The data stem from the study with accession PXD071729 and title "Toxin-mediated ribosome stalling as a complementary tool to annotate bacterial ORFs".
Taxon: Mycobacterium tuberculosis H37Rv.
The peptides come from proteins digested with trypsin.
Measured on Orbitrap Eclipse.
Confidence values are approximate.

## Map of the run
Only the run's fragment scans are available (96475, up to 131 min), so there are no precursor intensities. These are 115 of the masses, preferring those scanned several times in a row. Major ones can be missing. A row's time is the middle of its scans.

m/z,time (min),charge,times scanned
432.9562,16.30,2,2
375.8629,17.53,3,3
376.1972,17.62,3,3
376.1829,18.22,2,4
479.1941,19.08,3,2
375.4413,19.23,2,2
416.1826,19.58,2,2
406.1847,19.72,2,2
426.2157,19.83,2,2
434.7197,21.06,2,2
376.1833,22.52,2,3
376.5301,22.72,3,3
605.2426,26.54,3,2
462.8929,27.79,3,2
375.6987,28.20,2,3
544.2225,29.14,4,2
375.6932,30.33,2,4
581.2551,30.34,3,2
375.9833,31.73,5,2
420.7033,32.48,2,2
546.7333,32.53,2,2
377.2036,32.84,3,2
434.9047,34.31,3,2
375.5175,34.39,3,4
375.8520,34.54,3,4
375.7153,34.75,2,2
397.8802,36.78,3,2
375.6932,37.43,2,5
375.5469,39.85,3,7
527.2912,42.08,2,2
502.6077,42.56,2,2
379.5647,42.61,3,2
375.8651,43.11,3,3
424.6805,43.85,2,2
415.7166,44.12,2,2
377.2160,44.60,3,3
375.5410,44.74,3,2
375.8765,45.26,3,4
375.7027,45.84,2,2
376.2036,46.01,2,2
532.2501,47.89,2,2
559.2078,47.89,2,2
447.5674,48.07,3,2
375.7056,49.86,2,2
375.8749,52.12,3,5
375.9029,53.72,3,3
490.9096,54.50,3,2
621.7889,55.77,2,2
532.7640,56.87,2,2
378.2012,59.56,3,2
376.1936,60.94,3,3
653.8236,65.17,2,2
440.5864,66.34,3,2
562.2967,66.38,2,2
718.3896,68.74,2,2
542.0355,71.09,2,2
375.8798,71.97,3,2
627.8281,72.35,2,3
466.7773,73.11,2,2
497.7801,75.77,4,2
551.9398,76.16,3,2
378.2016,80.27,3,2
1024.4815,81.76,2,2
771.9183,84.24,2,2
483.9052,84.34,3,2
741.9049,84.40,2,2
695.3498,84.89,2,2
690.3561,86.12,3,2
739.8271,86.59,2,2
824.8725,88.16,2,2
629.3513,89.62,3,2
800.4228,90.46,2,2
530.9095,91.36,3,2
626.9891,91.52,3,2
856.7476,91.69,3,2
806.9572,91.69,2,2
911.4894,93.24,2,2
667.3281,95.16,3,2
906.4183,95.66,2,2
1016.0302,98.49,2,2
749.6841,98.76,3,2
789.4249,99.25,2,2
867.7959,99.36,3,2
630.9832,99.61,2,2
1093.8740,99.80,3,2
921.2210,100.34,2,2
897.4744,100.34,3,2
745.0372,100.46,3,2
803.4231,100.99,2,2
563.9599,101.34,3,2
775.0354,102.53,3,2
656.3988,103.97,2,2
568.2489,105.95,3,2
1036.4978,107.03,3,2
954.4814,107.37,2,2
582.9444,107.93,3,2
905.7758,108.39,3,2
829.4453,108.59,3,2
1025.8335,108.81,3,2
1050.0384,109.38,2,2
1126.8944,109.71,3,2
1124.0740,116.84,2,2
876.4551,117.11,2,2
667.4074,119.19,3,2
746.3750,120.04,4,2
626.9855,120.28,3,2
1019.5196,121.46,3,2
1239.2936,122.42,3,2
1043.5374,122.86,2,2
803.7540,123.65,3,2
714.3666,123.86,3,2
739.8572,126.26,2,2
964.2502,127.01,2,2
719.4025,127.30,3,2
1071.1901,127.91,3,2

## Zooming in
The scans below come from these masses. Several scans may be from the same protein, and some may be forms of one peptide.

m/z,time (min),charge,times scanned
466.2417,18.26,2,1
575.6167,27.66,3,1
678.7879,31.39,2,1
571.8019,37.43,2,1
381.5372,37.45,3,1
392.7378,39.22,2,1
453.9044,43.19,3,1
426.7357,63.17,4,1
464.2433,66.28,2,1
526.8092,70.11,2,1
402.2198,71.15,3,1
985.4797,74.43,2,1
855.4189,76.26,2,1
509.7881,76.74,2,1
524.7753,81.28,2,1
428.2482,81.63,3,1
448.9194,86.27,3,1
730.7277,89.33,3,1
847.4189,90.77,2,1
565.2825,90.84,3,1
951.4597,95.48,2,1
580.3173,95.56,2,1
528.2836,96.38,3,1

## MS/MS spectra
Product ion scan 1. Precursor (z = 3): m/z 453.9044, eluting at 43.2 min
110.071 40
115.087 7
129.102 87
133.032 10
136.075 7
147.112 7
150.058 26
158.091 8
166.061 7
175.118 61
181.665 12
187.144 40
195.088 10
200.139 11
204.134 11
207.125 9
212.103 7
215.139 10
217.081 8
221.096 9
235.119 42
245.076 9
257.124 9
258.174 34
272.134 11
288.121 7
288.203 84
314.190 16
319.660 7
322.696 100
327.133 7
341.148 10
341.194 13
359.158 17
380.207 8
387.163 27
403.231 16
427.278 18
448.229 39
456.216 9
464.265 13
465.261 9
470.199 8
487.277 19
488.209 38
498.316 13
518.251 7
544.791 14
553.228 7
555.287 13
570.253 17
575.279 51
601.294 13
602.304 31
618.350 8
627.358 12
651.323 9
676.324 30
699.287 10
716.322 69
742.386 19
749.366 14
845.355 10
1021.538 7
Peak assignments: y5²⁺ 322.696 | b6 716.322 | y1 175.118 | internal TL-CO 187.144 | precursor-NH3³⁺ 448.229 | b4 488.209 | y4²⁺ 258.174 | y10²⁺ 602.304 | b3 387.163 | y8²⁺ 487.277 | y6-NH3 742.386 | y3-NH3 427.278 | y2-NH3 314.190 | y9²⁺ 544.791 | b5 601.294 | y4-NH3 498.316 | y5-NH3 627.358 | b2 272.134 | internal TL 215.139 | b6-NH3 699.287 | b7 845.355 | internal DE 245.076 | b4-H2O 470.199 | internal DT 217.081 | y1-NH3 158.091 | y6²⁺ 380.207
Best candidate: RDDTLDEAIRR [99%]
From: Probable N-succinyldiaminopimelate aminotransferase DapC (dapC, P9WPZ5)
Another precursor seems to contribute: TKPHVNIGTIGHVDHGK, 4+, precursor 453.25. Ions: y1 147.112 | y2 204.134 | y3 341.194 | b4 464.265 | y5 555.287 | y7 749.366

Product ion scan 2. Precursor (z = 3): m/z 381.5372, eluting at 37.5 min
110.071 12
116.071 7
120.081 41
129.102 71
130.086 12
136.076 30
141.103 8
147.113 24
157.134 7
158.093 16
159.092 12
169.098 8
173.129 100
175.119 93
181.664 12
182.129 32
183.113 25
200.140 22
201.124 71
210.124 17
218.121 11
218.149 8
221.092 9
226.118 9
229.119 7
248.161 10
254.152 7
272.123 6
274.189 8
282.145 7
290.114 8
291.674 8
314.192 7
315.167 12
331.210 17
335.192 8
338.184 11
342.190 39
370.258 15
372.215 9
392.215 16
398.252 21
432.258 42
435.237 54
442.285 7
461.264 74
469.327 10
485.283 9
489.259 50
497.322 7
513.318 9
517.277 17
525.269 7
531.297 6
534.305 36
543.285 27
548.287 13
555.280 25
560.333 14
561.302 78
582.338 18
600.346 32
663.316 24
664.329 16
Peak assignments: a4 461.264 | y1-H2O 129.102 | b4 489.259 | immonium F 120.081 | b3 342.190 | immonium Y 136.076 | y5 555.280 | y1 147.113 | y4 392.215 | y1-NH3 130.086 | y2 248.161 | y3 335.192 | a3 314.192 | y2-NH3²⁺ 116.071
Best candidate: RANFVYGSTK [99%]
From: Decaprenylphosphoryl-2-keto-beta-D-erythro-pentose reductase (dprE2, P9WGS9)

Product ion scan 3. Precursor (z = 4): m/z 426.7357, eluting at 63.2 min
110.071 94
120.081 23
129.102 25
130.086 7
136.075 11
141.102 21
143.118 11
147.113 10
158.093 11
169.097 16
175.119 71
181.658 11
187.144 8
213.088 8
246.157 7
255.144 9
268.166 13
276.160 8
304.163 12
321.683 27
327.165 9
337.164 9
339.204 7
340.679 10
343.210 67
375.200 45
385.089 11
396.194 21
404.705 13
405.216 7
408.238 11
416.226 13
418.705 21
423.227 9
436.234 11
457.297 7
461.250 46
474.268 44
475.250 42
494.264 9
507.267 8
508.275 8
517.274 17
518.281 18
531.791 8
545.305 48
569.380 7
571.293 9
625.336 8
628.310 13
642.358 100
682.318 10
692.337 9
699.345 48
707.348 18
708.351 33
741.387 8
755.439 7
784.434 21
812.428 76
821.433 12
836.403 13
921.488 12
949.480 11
Peak assignments: y6 642.358 | immonium H 110.071 | b7 812.428 | y1 175.119 | y5 545.305 | y3 375.200 | y4 474.268 | b8²⁺ 475.250 | y6²⁺ 321.683 | internal PA-CO 141.102 | a7 784.434 | internal PA 169.097 | b5 628.310 | internal PAV 268.166 | a8 921.488 | y2 304.163 | y1-NH3 158.093 | b8 949.480 | y6-NH3 625.336 | b9²⁺ 531.791 | b6 741.387 | internal PAVA 339.204 | y7 755.439
Best candidate: IQDRDLAHLPAVAER [99%]
From: Probable transcriptional regulatory protein (Probably TetR-family) (Rv2506, O06169)
Another precursor seems to contribute: GAAHVAAELIPAR, 3+, precursor 425.91. Ions: y2 246.157 | b4 337.164 | y3 343.210 | b5 436.234 | b6 507.267 | y5 569.380 | b8 707.348

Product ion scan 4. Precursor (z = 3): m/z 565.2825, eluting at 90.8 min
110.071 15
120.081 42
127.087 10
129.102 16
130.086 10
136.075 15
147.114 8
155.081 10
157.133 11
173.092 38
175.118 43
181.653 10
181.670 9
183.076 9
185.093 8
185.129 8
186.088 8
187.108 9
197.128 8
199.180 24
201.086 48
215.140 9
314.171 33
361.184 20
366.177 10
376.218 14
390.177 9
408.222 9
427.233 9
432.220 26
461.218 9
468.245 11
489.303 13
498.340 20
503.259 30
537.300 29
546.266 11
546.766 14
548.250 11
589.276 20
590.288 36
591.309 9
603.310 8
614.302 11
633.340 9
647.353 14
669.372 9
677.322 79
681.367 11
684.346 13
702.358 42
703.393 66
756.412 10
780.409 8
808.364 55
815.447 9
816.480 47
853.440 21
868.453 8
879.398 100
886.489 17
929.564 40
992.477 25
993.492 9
Peak assignments: y9 879.398 | y7 677.322 | y8 808.364 | y1 175.118 | immonium F 120.081 | b7 702.358 | y6 590.288 | y5 503.259 | y4 432.220 | y10 992.477 | b6 589.276 | y3 361.184 | b9 886.489 | b7-H2O 684.346 | internal IA-CO 157.133 | b2-NH3 183.076 | b8 815.447 | internal QGFG 390.177 | b5 461.218 | internal QG 186.088 | internal IA 185.129 | b9-H2O 868.453
Best candidate: AQGFGQIIAMSSAAGER [99%]
From: Decaprenylphosphoryl-2-keto-beta-D-erythro-pentose reductase (dprE2, P9WGS9)
Another precursor seems to contribute: AELIDVLTQK, 2+, precursor 565.33. Ions: y1 147.114 | b2 201.086 | b3 314.171 | y3 376.218 | y4 489.303 | y7 816.480 | y8 929.564

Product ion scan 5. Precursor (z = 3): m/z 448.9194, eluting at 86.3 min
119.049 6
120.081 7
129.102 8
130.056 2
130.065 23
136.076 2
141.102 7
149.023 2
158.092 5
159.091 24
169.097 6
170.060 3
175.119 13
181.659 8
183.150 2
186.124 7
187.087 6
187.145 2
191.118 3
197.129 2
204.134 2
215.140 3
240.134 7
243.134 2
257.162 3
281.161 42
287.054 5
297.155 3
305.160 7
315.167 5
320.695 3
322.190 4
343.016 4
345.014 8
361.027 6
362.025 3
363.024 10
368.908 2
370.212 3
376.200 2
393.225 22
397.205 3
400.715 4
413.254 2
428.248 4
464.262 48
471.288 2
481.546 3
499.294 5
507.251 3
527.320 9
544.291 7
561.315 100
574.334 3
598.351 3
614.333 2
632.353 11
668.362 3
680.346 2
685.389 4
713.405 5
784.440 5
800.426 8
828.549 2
Peak assignments: y5 561.315 | y4 464.262 | y5²⁺ 281.161 | immonium W 159.091 | y3 393.225 | y1 175.119 | y6 632.353 | b5 527.320 | internal APA 240.134 | y5-NH3 544.291 | immonium F 120.081 | b2 186.124 | y2-NH3 305.160 | b2-NH3 169.097 | b7 784.440 | b6 713.405 | y1-NH3 158.092 | b3 315.167 | y2 322.190 | b4 428.248 | b3-H2O 297.155 | internal EL-CO 215.140 | y3-NH3 376.200 | internal EL 243.134
Best candidate: GKELVWAPAAFR [99%]
From: Decaprenylphosphoryl-2-keto-beta-D-erythro-pentose reductase (dprE2, P9WGS9)

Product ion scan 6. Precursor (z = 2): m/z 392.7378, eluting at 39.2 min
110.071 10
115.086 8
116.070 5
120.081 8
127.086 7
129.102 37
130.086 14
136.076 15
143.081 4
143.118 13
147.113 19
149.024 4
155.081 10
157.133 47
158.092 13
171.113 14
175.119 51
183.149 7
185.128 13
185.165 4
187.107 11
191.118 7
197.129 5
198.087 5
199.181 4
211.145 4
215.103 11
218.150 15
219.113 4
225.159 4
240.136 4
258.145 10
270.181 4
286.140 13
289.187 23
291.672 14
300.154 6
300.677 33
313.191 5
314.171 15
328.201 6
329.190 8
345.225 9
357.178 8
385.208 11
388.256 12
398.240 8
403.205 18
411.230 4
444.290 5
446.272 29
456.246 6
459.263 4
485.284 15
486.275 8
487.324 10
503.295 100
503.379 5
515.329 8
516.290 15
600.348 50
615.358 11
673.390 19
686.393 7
Peak assignments: y5 503.295 | y1 175.119 | y6 600.348 | a2 157.133 | y6²⁺ 300.677 | y4 446.272 | y5-H2O 485.284 | internal GL 171.113 | y6-H2O²⁺ 291.672 | internal GL-CO 143.118 | b2 185.128 | y1-NH3 158.092 | internal PG 155.081 | y3 345.225 | internal PG-CO 127.086 | y3-NH3 328.201
Best candidate: LAPGTGLR [98%]
From: DNA integrity scanning protein DisA (disA, P9WNW5)

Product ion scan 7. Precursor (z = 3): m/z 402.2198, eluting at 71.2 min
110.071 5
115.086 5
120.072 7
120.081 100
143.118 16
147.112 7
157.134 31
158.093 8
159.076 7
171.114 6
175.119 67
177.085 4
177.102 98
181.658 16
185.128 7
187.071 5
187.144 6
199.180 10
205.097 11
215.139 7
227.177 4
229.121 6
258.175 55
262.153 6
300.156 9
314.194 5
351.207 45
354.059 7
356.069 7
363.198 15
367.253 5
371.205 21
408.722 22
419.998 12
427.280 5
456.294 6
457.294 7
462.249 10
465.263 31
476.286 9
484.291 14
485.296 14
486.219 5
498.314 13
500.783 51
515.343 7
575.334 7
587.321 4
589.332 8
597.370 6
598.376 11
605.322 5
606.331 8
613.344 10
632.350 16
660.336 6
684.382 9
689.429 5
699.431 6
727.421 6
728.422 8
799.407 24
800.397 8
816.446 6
Peak assignments: immonium F 120.081 | a2 177.102 | y1 175.119 | y4²⁺ 258.175 | y9²⁺ 500.783 | y6²⁺ 351.207 | y8²⁺ 465.263 | internal AL-CO 157.134 | y7-NH3 799.407 | y7²⁺ 408.722 | b4-H2O 371.205 | y4-NH3 498.314 | b2 205.097 | y5-NH3 613.344 | y6-NH3 684.382 | internal ALD 300.156 | y1-NH3 158.093 | y4 515.343 | internal DA-CO 159.076 | internal AL 185.128 | internal LD 229.121 | internal DA 187.071 | y2-NH3 314.194 | y3-NH3 427.280
Best candidate: GFALDADALRR [99%]
From: Probable N-succinyldiaminopimelate aminotransferase DapC (dapC, P9WPZ5)
Another precursor seems to contribute: VRDLLELTSR, 3+, precursor 401.24. Ions: y2 262.153 | y3 363.198 | y4 476.286 | b4 484.291 | b5 597.370

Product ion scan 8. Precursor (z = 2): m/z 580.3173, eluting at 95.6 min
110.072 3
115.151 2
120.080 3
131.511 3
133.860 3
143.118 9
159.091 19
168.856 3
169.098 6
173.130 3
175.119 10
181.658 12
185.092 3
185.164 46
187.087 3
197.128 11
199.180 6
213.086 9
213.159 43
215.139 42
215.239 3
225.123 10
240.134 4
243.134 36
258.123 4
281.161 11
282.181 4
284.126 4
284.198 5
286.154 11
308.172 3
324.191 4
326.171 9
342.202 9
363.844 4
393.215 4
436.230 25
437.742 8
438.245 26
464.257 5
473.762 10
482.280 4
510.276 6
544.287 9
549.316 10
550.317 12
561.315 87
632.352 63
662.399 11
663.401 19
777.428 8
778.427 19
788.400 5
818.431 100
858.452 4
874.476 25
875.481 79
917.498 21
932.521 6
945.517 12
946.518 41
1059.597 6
Relative to scan 5, the neutral mass is about 185.12 Da lighter. Shared peaks include that scan's y1, y4, y5, y5²⁺ and y6. Shifted by that mass: that scan's b4 to 243.134 (b2 here), b5 to 342.202 (b3 here).
Peak assignments: y7 818.431 | y5 561.315 | y6 632.352 | a2 215.139 | b2 243.134 | y8 917.498 | immonium W 159.091 | y5²⁺ 281.161 | internal VW 286.154 | b2-H2O 225.123 | y1 175.119 | y5-NH3 544.287 | b3 342.202 | internal AP 169.098 | b4-H2O 510.276 | y4 464.257 | b3-H2O 324.191 | internal WA 258.123 | internal APA 240.134 | immonium F 120.080
Best candidate: ELVWAPAAFR [99%]
From: Decaprenylphosphoryl-2-keto-beta-D-erythro-pentose reductase (dprE2, P9WGS9)
Another precursor seems to contribute: VLAPDLIGFGR, 2+, precursor 579.34. Ions: b2 213.159 | b3 284.198 | y4 436.230 | y5 549.316 | y6 662.399 | y7 777.428 | y8 874.476 | y9 945.517

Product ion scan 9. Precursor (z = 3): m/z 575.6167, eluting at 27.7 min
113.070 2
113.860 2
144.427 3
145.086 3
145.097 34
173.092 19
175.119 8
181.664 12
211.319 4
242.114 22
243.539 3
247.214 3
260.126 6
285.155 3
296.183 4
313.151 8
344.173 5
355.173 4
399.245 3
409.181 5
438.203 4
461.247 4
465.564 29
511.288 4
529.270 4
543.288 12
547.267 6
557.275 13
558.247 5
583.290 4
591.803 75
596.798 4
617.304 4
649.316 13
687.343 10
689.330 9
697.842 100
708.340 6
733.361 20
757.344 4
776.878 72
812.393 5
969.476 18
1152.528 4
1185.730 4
Peak assignments: y13²⁺ 697.842 | y11²⁺ 591.803 | y15²⁺ 776.878 | a2 145.097 | b3-H2O 242.114 | y14²⁺ 733.361 | b2 173.092 | y9 969.476 | y12²⁺ 649.316 | y6 687.343 | y13-NH3²⁺ 689.330 | y1 175.119 | b4-H2O 313.151 | b3 260.126 | y6²⁺ 344.173 | y16²⁺ 812.393 | y11-NH3²⁺ 583.290 | y4 461.247 | y2²⁺ 145.086
Best candidate: TASAPDGRPGQPEATNR [99%]
From: Probable transcriptional regulatory protein (Probably TetR-family) (Rv2506, O06169)

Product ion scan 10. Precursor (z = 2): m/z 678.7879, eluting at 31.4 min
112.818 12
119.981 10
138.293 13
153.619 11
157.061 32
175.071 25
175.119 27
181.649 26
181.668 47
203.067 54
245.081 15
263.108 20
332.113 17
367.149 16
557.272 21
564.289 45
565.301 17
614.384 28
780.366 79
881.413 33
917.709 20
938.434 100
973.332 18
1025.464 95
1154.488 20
Peak assignments: y8 938.434 | y9 1025.464 | y6 780.366 | b2 203.067 | y4 564.289 | y7 881.413 | y1 175.119 | a2 175.071 | b3 332.113
Best candidate: SDESGTTDNFQR [99%]
From: Phosphate-binding protein PstS 3 (pstS3, P9WGT7)

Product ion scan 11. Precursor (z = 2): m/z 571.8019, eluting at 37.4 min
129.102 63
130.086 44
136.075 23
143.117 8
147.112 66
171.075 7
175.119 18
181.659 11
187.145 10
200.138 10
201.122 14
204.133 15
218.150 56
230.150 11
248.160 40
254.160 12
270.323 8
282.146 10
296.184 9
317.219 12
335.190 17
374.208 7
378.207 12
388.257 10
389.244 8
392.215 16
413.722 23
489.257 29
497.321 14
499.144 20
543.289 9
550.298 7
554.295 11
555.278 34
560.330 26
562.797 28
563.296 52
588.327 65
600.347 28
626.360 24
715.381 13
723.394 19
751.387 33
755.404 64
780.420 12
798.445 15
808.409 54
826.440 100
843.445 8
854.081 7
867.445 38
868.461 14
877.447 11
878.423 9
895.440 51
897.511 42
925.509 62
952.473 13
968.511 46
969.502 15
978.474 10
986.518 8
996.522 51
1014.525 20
Same neutral mass as scan 2, in a different charge state and at about the same time. Recurring here: that scan's b4, y1, y2, y3, y4 and y5.
Peak assignments: y1 147.112 | b5 588.327 | y1-H2O 129.102 | b7 808.409 | b8 895.440 | y1-NH3 130.086 | y2 248.160 | a8 867.445 | y5 555.278 | b6 751.387 | b4 489.257 | precursor-H2O²⁺ 562.797 | a5 560.330 | immonium Y 136.075 | a6 723.394 | y3 335.190 | y4 392.215 | y2-H2O 230.150 | b9-H2O 978.474
Best candidate: RANFVYGSTK [99%]
From: Decaprenylphosphoryl-2-keto-beta-D-erythro-pentose reductase (dprE2, P9WGS9)
Another precursor seems to contribute: RAVAVEEAVAK, 2+, precursor 571.83. Ions: y2 218.150 | y3 317.219 | y4 388.257 | b5 497.321 | b6 626.360 | b7 755.404 | b8 826.440 | b9 925.509

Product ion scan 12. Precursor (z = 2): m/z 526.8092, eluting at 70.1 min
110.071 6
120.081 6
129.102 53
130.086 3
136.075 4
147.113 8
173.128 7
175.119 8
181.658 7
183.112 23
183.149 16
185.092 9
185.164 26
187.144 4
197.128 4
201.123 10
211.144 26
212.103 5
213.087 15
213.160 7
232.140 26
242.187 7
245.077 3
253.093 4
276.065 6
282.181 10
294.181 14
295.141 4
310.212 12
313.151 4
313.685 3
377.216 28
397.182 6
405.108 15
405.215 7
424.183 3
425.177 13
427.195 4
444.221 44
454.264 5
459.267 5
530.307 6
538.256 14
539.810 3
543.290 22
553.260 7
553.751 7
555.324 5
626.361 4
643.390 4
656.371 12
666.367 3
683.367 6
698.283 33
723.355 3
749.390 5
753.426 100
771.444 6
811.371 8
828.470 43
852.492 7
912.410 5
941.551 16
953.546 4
Peak assignments: y7 753.426 | y4 444.221 | y7²⁺ 377.216 | y2 232.140 | b2-H2O 183.112 | y5 543.290 | y6 656.371 | internal VPL 310.212 | b2 201.123 | b3-H2O 282.181 | y1 175.119 | a2 173.128 | y8 852.492 | y4-NH3 427.195 | y9 953.546
Best candidate: VTVPLVPDGR [99%]
From: Probable N-succinyldiaminopimelate aminotransferase DapC (dapC, P9WPZ5)
Another precursor seems to contribute: LVTADHIGGALAANVR, 3+, precursor 526.63. Ions: b2 213.160 | y4 459.267 | y5 530.307 | y6 643.390 | y8 771.444 | y9 828.470 | y10 941.551

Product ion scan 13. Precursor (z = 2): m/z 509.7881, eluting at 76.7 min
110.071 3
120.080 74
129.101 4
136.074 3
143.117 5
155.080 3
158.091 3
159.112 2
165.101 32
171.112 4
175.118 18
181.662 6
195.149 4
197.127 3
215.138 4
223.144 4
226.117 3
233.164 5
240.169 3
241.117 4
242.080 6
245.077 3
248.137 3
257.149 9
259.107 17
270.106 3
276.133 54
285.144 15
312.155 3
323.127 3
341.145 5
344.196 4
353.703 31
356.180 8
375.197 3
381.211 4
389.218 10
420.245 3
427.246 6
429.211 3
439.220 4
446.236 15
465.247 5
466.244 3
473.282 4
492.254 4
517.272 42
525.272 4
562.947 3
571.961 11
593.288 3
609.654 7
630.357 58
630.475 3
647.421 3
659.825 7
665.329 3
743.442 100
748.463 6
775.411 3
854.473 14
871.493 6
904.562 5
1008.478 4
Peak assignments: y7 743.442 | immonium F 120.080 | y6 630.357 | b2 276.133 | y5 517.272 | y1 175.118 | b2-NH3 259.107 | y4 446.236 | y8-NH3 854.473 | b3 389.218 | y8 871.493 | y8-H2O²⁺ 427.246 | y3 375.197 | a2 248.137 | y4-NH3 429.211 | y1-NH3 158.091
Best candidate: FQLLAAAER [99%]
From: Probable transcriptional regulatory protein (Probably TetR-family) (Rv2506, O06169)

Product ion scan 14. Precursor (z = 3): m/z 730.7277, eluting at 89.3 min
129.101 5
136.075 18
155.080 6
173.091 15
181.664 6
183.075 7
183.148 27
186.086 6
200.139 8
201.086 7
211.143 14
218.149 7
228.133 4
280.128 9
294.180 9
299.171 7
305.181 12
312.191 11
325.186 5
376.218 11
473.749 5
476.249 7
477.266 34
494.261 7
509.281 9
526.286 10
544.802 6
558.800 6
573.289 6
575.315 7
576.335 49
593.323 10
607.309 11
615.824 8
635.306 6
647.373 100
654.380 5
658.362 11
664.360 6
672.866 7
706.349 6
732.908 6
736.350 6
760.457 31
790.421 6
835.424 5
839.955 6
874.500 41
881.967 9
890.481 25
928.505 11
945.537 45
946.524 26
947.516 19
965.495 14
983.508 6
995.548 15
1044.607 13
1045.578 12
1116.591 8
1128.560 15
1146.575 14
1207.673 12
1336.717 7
Peak assignments: y7 647.373 | y6 576.335 | y10 945.537 | y9 874.500 | y5 477.266 | y8 760.457 | internal PL-CO 183.148 | y17²⁺ 890.481 | immonium Y 136.075 | a2 173.091 | y19²⁺ 995.548 | b10-H2O 1128.560 | b9-H2O 965.495 | b10 1146.575 | internal PL 211.143 | y11 1044.607 | y12 1207.673 | y3 305.181 | internal PLT 312.191 | y10-NH3 928.505 | y4 376.218 | internal PLTVD 526.286 | b6-H2O 593.323 | b3-H2O 280.128 | internal PLT-H2O 294.180 | y17-NH3²⁺ 881.967 | y2-H2O 200.139 | b2 201.086 | b2-H2O 183.075 | y13 1336.717 | internal ANL 299.171 | b5-H2O 494.261 | y2 218.149 | y15²⁺ 790.421 | b9 983.508 | y14²⁺ 732.908 | internal AN 186.086 | y16²⁺ 839.955 | y1-H2O 129.101 | internal PLTVDK 654.380 | internal NL 228.133
Best candidate: EAPLTVDKEYVANLAVTASAK [99%]
From: Decaprenylphosphoryl-2-keto-beta-D-erythro-pentose reductase (dprE2, P9WGS9)

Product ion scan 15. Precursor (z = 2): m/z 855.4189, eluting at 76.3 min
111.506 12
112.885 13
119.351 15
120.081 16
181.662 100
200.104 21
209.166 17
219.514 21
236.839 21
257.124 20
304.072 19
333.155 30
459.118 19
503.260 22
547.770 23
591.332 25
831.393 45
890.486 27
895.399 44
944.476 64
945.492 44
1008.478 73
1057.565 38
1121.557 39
Relative to scan 4, the neutral mass is about 16.00 Da heavier. Shared peaks include that scan's y5. Shifted by that mass: that scan's y9 to 895.399, y10 to 1008.478.
Peak assignments: y10 1008.478 | y10-CH4SO 944.476 | y9-CH4SO 831.393 | y9 895.399 | y11 1121.557 | y11-CH4SO 1057.565 | internal QGF 333.155 | y5 503.260 | b2 200.104 | b3 257.124 | immonium F 120.081
Best candidate: AQGFGQIIAM[Oxidation]SSAAGER [90%]
From: Decaprenylphosphoryl-2-keto-beta-D-erythro-pentose reductase (dprE2, P9WGS9)

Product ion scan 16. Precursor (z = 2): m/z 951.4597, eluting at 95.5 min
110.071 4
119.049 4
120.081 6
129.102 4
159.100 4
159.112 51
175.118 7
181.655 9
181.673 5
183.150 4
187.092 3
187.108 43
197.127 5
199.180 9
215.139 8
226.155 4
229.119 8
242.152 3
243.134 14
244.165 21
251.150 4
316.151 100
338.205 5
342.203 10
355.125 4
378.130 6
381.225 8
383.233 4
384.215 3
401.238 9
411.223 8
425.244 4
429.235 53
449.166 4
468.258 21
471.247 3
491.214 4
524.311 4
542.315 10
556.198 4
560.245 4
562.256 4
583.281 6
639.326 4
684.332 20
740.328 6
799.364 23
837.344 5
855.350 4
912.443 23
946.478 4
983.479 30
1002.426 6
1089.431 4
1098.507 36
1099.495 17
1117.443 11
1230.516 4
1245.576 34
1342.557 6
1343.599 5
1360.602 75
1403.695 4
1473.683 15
Peak assignments: b3 316.151 | y12 1360.602 | b4 429.235 | a2 159.112 | b2 187.108 | y10 1098.507 | y11 1245.576 | y9 983.479 | y8 912.443 | y7 799.364 | y2 244.165 | y4 468.258 | y6 684.332 | y13 1473.683 | internal EL 243.134 | internal VEL 342.203 | b5 542.315 | a4 401.238 | b4-H2O 411.223 | internal EL-CO 215.139 | internal VE 229.119 | y3 381.225 | y5 583.281 | internal DFD 378.130 | immonium F 120.081 | internal DFDA 449.166 | y1-H2O 129.102 | internal IDFD 491.214 | immonium H 110.071 | b5-H2O 524.311 | y2-H2O 226.155 | internal ELID 471.247
Best candidate: SVELIDFDALDTDSHPK [99%]
From: Decaprenylphosphoryl-2-keto-beta-D-erythro-pentose reductase (dprE2, P9WGS9)

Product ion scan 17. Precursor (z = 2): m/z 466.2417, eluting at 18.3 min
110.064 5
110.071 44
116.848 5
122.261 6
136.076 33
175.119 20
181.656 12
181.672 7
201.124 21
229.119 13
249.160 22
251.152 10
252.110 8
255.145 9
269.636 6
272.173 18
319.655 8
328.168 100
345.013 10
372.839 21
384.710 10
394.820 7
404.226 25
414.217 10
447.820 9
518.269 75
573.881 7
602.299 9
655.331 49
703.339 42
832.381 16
Peak assignments: y6²⁺ 328.168 | y5 518.269 | y6 655.331 | immonium H 110.071 | immonium Y 136.076 | y4 404.226 | a2 249.160 | y1 175.119 | internal LH 251.152 | b3 414.217 | y7²⁺ 384.710 | y6-NH3²⁺ 319.655 | internal HN 252.110
Best candidate: YLHNSAAR [99%]
From: Decaprenylphosphoryl-2-keto-beta-D-erythro-pentose reductase (dprE2, P9WGS9)

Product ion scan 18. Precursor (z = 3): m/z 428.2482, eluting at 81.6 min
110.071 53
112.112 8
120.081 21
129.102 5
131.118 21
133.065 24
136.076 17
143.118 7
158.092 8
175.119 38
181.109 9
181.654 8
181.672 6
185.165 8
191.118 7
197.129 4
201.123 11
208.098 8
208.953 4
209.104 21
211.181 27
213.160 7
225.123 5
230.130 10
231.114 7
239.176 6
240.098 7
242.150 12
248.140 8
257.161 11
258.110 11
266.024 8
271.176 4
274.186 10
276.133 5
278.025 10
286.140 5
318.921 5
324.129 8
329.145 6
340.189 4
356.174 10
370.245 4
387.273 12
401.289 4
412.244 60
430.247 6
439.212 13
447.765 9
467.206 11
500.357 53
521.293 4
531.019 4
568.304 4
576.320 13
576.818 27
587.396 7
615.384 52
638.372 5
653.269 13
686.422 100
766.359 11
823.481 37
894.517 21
Peak assignments: y6 686.422 | y7²⁺ 412.244 | immonium H 110.071 | y4 500.357 | y5 615.384 | y1 175.119 | y7 823.481 | y10-NH3²⁺ 576.818 | immonium F 120.081 | internal AH 209.104 | y8 894.517 | y10-H2O²⁺ 576.320 | y3 387.273 | b2 242.150 | y2-NH3 257.161 | b7-NH3 766.359 | y2 274.186 | internal FAH 356.174 | internal AH-CO 181.109 | y8²⁺ 447.765 | internal QF-CO 248.140 | internal HAD 324.129 | internal LV-CO 185.165 | y1-NH3 158.092 | internal LV 213.160 | b2-NH3 225.123 | internal QF 276.133 | y3-NH3 370.245 | y9²⁺ 521.293
Best candidate: LQFAHADLLVR [99%]
From: DNA integrity scanning protein DisA (disA, P9WNW5)

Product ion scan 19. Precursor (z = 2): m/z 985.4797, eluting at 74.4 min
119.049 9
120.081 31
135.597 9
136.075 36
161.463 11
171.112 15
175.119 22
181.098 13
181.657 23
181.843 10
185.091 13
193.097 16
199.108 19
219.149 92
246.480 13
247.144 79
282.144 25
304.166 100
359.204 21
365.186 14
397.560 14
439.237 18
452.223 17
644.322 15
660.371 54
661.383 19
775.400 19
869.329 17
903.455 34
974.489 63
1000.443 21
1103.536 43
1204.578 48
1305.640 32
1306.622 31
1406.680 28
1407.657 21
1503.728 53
Peak assignments: b3 304.166 | a2 219.149 | b2 247.144 | y9 974.489 | y6 660.371 | y14 1503.728 | y11 1204.578 | y10 1103.536 | immonium Y 136.075 | y8 903.455 | y12 1305.640 | immonium F 120.081 | y13 1406.680 | y1 175.119 | y3 359.204 | y7 775.400 | internal PT 199.108 | y12-H2O²⁺ 644.322 | internal PT-CO 171.112 | internal PT-H2O 181.098 | internal SP 185.091
Best candidate: VFGYPTTTEAQDSTLSPR [99%]
From: DNA integrity scanning protein DisA (disA, P9WNW5)

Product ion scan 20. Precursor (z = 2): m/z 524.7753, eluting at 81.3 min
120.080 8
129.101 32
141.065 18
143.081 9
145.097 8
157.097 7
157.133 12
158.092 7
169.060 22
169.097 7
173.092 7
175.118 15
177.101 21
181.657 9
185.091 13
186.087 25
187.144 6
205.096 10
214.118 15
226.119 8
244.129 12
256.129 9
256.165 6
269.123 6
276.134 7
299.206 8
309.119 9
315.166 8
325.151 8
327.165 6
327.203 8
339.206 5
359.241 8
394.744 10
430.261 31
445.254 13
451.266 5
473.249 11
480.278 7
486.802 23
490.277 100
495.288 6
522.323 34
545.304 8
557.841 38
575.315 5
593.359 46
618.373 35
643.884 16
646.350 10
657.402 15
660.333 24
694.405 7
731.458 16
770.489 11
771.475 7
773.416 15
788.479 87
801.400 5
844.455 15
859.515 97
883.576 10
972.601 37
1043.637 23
Relative to scan 7, this peptide measures about 156.10 Da lighter. The peaks in common include that scan's b2 and y1. Moved by the same mass: that scan's y4 to 359.241 (y3 here).
Peak assignments: y6 660.333 | a2 177.101 | y8 844.455 | y7 773.416 | y1 175.118 | b2 205.096 | immonium F 120.080 | y3 359.241 | y5 545.304 | b3 276.134 | y1-NH3 158.092
Best candidate: GFALDADALR [90%]
From: Probable N-succinyldiaminopimelate aminotransferase DapC (dapC, P9WPZ5)
Another precursor seems to contribute: ANTTAAALAGLKPAFR, 3+, precursor 524.97. Ions: b2 186.087 | y4 490.277 | y5 618.373 | y6 731.458 | y7 788.479 | y8 859.515 | y9 972.601 | y10 1043.637

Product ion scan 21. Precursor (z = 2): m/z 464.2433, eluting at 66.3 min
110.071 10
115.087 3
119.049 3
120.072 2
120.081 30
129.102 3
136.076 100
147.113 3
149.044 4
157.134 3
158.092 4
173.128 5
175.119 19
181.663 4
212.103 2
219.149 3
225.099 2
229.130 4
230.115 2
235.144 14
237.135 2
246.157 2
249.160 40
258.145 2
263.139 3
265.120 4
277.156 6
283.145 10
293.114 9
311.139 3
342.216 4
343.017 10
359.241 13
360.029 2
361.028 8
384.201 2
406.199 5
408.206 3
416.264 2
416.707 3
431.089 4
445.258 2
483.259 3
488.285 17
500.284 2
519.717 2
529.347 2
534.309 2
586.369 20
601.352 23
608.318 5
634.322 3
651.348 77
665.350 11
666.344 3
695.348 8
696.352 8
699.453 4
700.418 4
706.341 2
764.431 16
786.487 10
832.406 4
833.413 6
Peak assignments: immonium Y 136.076 | y5-CH4SO 601.352 | y1 175.119 | a2 235.144 | y5 665.350 | y6-CH4SO 700.418 | y1-NH3 158.092 | b2 263.139 | y4 534.309
Best candidate: YVMM[Oxidation]VLR [95%]
From: Decaprenylphosphoryl-2-keto-beta-D-erythro-pentose reductase (dprE2, P9WGS9)

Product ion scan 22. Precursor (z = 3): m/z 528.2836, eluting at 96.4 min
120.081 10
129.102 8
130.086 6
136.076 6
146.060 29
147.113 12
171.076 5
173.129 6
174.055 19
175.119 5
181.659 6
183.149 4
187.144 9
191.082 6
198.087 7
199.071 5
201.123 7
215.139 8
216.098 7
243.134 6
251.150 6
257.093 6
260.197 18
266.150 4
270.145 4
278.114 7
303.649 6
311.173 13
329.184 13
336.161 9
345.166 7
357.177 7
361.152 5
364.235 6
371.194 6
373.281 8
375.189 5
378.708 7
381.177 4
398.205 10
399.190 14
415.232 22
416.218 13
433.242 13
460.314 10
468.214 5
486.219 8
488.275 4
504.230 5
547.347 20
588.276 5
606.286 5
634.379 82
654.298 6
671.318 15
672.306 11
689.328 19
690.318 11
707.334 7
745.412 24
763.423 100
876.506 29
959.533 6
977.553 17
Peak assignments: y7 745.412 | a4 329.184 | immonium F 120.081 | b4 357.177 | immonium Y 136.076 | y1 175.119 | y4 488.275
Best candidate: AGLDGFYLGLSEALR picked at isotope +1 [45%] / something else [55%]
From: Decaprenylphosphoryl-2-keto-beta-D-erythro-pentose reductase (dprE2, P9WGS9), if the peptide is right

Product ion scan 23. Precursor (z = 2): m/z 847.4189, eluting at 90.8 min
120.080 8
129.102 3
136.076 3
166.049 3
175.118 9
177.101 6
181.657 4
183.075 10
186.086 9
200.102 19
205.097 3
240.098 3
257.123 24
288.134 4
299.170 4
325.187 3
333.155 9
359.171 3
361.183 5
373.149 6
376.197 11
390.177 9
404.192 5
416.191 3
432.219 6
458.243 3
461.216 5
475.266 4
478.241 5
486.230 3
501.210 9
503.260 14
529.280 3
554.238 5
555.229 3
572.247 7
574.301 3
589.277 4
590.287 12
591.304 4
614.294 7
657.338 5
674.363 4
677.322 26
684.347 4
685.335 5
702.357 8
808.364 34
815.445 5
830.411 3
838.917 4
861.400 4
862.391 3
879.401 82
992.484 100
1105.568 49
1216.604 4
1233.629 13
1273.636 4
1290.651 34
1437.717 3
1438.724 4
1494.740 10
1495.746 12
Same neutral mass as scan 4, at another charge and at about the same time. Shared peaks include that scan's y3, y4, y5, y6, y7, y8, y9 and y10.
Peak assignments: y10 992.484 | y9 879.401 | y11 1105.568 | y13 1290.651 | y8 808.364 | y7 677.322 | b3 257.123 | b2 200.102 | y5 503.260 | y12 1233.629 | y6 590.287 | y15 iso1 1495.746 | a4 376.197 | b2-NH3 183.075 | y15 1494.740 | internal QG 186.086 | internal QGFG 390.177 | internal QGF 333.155 | y1 175.118 | b7 702.357 | immonium F 120.080 | b6-NH3 572.247 | internal GF-CO 177.101 | y4 432.219 | b5 461.216 | y3 361.183 | b8 815.445 | b4 404.192 | b7-NH3 685.335 | internal GQI 299.170 | b6 589.277 | b7-H2O 684.347 | a7 674.363 | y14 iso1 1438.724 | y12-NH3 1216.604 | y14 1437.717 | y5-NH3 486.230 | internal GF 205.097 | b3-NH3 240.098
Best candidate: AQGFGQIIAMSSAAGER [99%]
From: Decaprenylphosphoryl-2-keto-beta-D-erythro-pentose reductase (dprE2, P9WGS9)

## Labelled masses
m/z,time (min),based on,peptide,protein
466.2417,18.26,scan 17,YLHNSAAR,dprE2
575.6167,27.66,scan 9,TASAPDGRPGQPEATNR,Probable transcriptional regulatory protein (Probably TetR-family) (O06169)
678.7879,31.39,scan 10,SDESGTTDNFQR,pstS3
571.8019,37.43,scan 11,RANFVYGSTK,dprE2
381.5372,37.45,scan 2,RANFVYGSTK,dprE2
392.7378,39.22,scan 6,LAPGTGLR,disA
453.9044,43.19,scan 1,RDDTLDEAIRR,dapC
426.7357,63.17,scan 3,IQDRDLAHLPAVAER,Probable transcriptional regulatory protein (Probably TetR-family) (O06169)
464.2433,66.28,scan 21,YVMM[Oxidation]VLR,dprE2
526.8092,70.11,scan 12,VTVPLVPDGR,dapC
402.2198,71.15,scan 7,GFALDADALRR,dapC
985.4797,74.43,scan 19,VFGYPTTTEAQDSTLSPR,disA
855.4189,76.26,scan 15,AQGFGQIIAM[Oxidation]SSAAGER,dprE2
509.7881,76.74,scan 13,FQLLAAAER,Probable transcriptional regulatory protein (Probably TetR-family) (O06169)
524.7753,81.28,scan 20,GFALDADALR,dapC
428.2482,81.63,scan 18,LQFAHADLLVR,disA
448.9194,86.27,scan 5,GKELVWAPAAFR,dprE2
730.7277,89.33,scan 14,EAPLTVDKEYVANLAVTASAK,dprE2
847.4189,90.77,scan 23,AQGFGQIIAMSSAAGER,dprE2
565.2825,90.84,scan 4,AQGFGQIIAMSSAAGER,dprE2
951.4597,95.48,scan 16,SVELIDFDALDTDSHPK,dprE2
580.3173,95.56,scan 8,ELVWAPAAFR,dprE2
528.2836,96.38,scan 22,AGLDGFYLGLSEALR picked at isotope +1 (only a guess),"dprE2, if the peptide is right"

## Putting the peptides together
- Scans 1, 7, 12 and 20: 4 peptides of Probable N-succinyldiaminopimelate aminotransferase DapC (dapC, P9WPZ5). These scans cover residues 134-154 and 377-387 of its 397 residues.
- Scans 2, 4, 5, 8, 11, 14, 15, 16, 17, 21 and 23: 8 peptides of Decaprenylphosphoryl-2-keto-beta-D-erythro-pentose reductase (dprE2, P9WGS9). These scans cover residues 29-36, 62-78, 136-152, 155-164 and 203-242 of its 254 residues. Scan 22 may belong here too.
- Scans 3, 9 and 13: 3 peptides of Probable transcriptional regulatory protein (Probably TetR-family) (Rv2506, O06169). These scans cover residues 2-18, 28-36 and 122-136 of its 215 residues.
- Scans 6, 18 and 19: 3 peptides of DNA integrity scanning protein DisA (disA, P9WNW5). These scans cover residues 16-23, 275-292 and 303-313 of its 358 residues.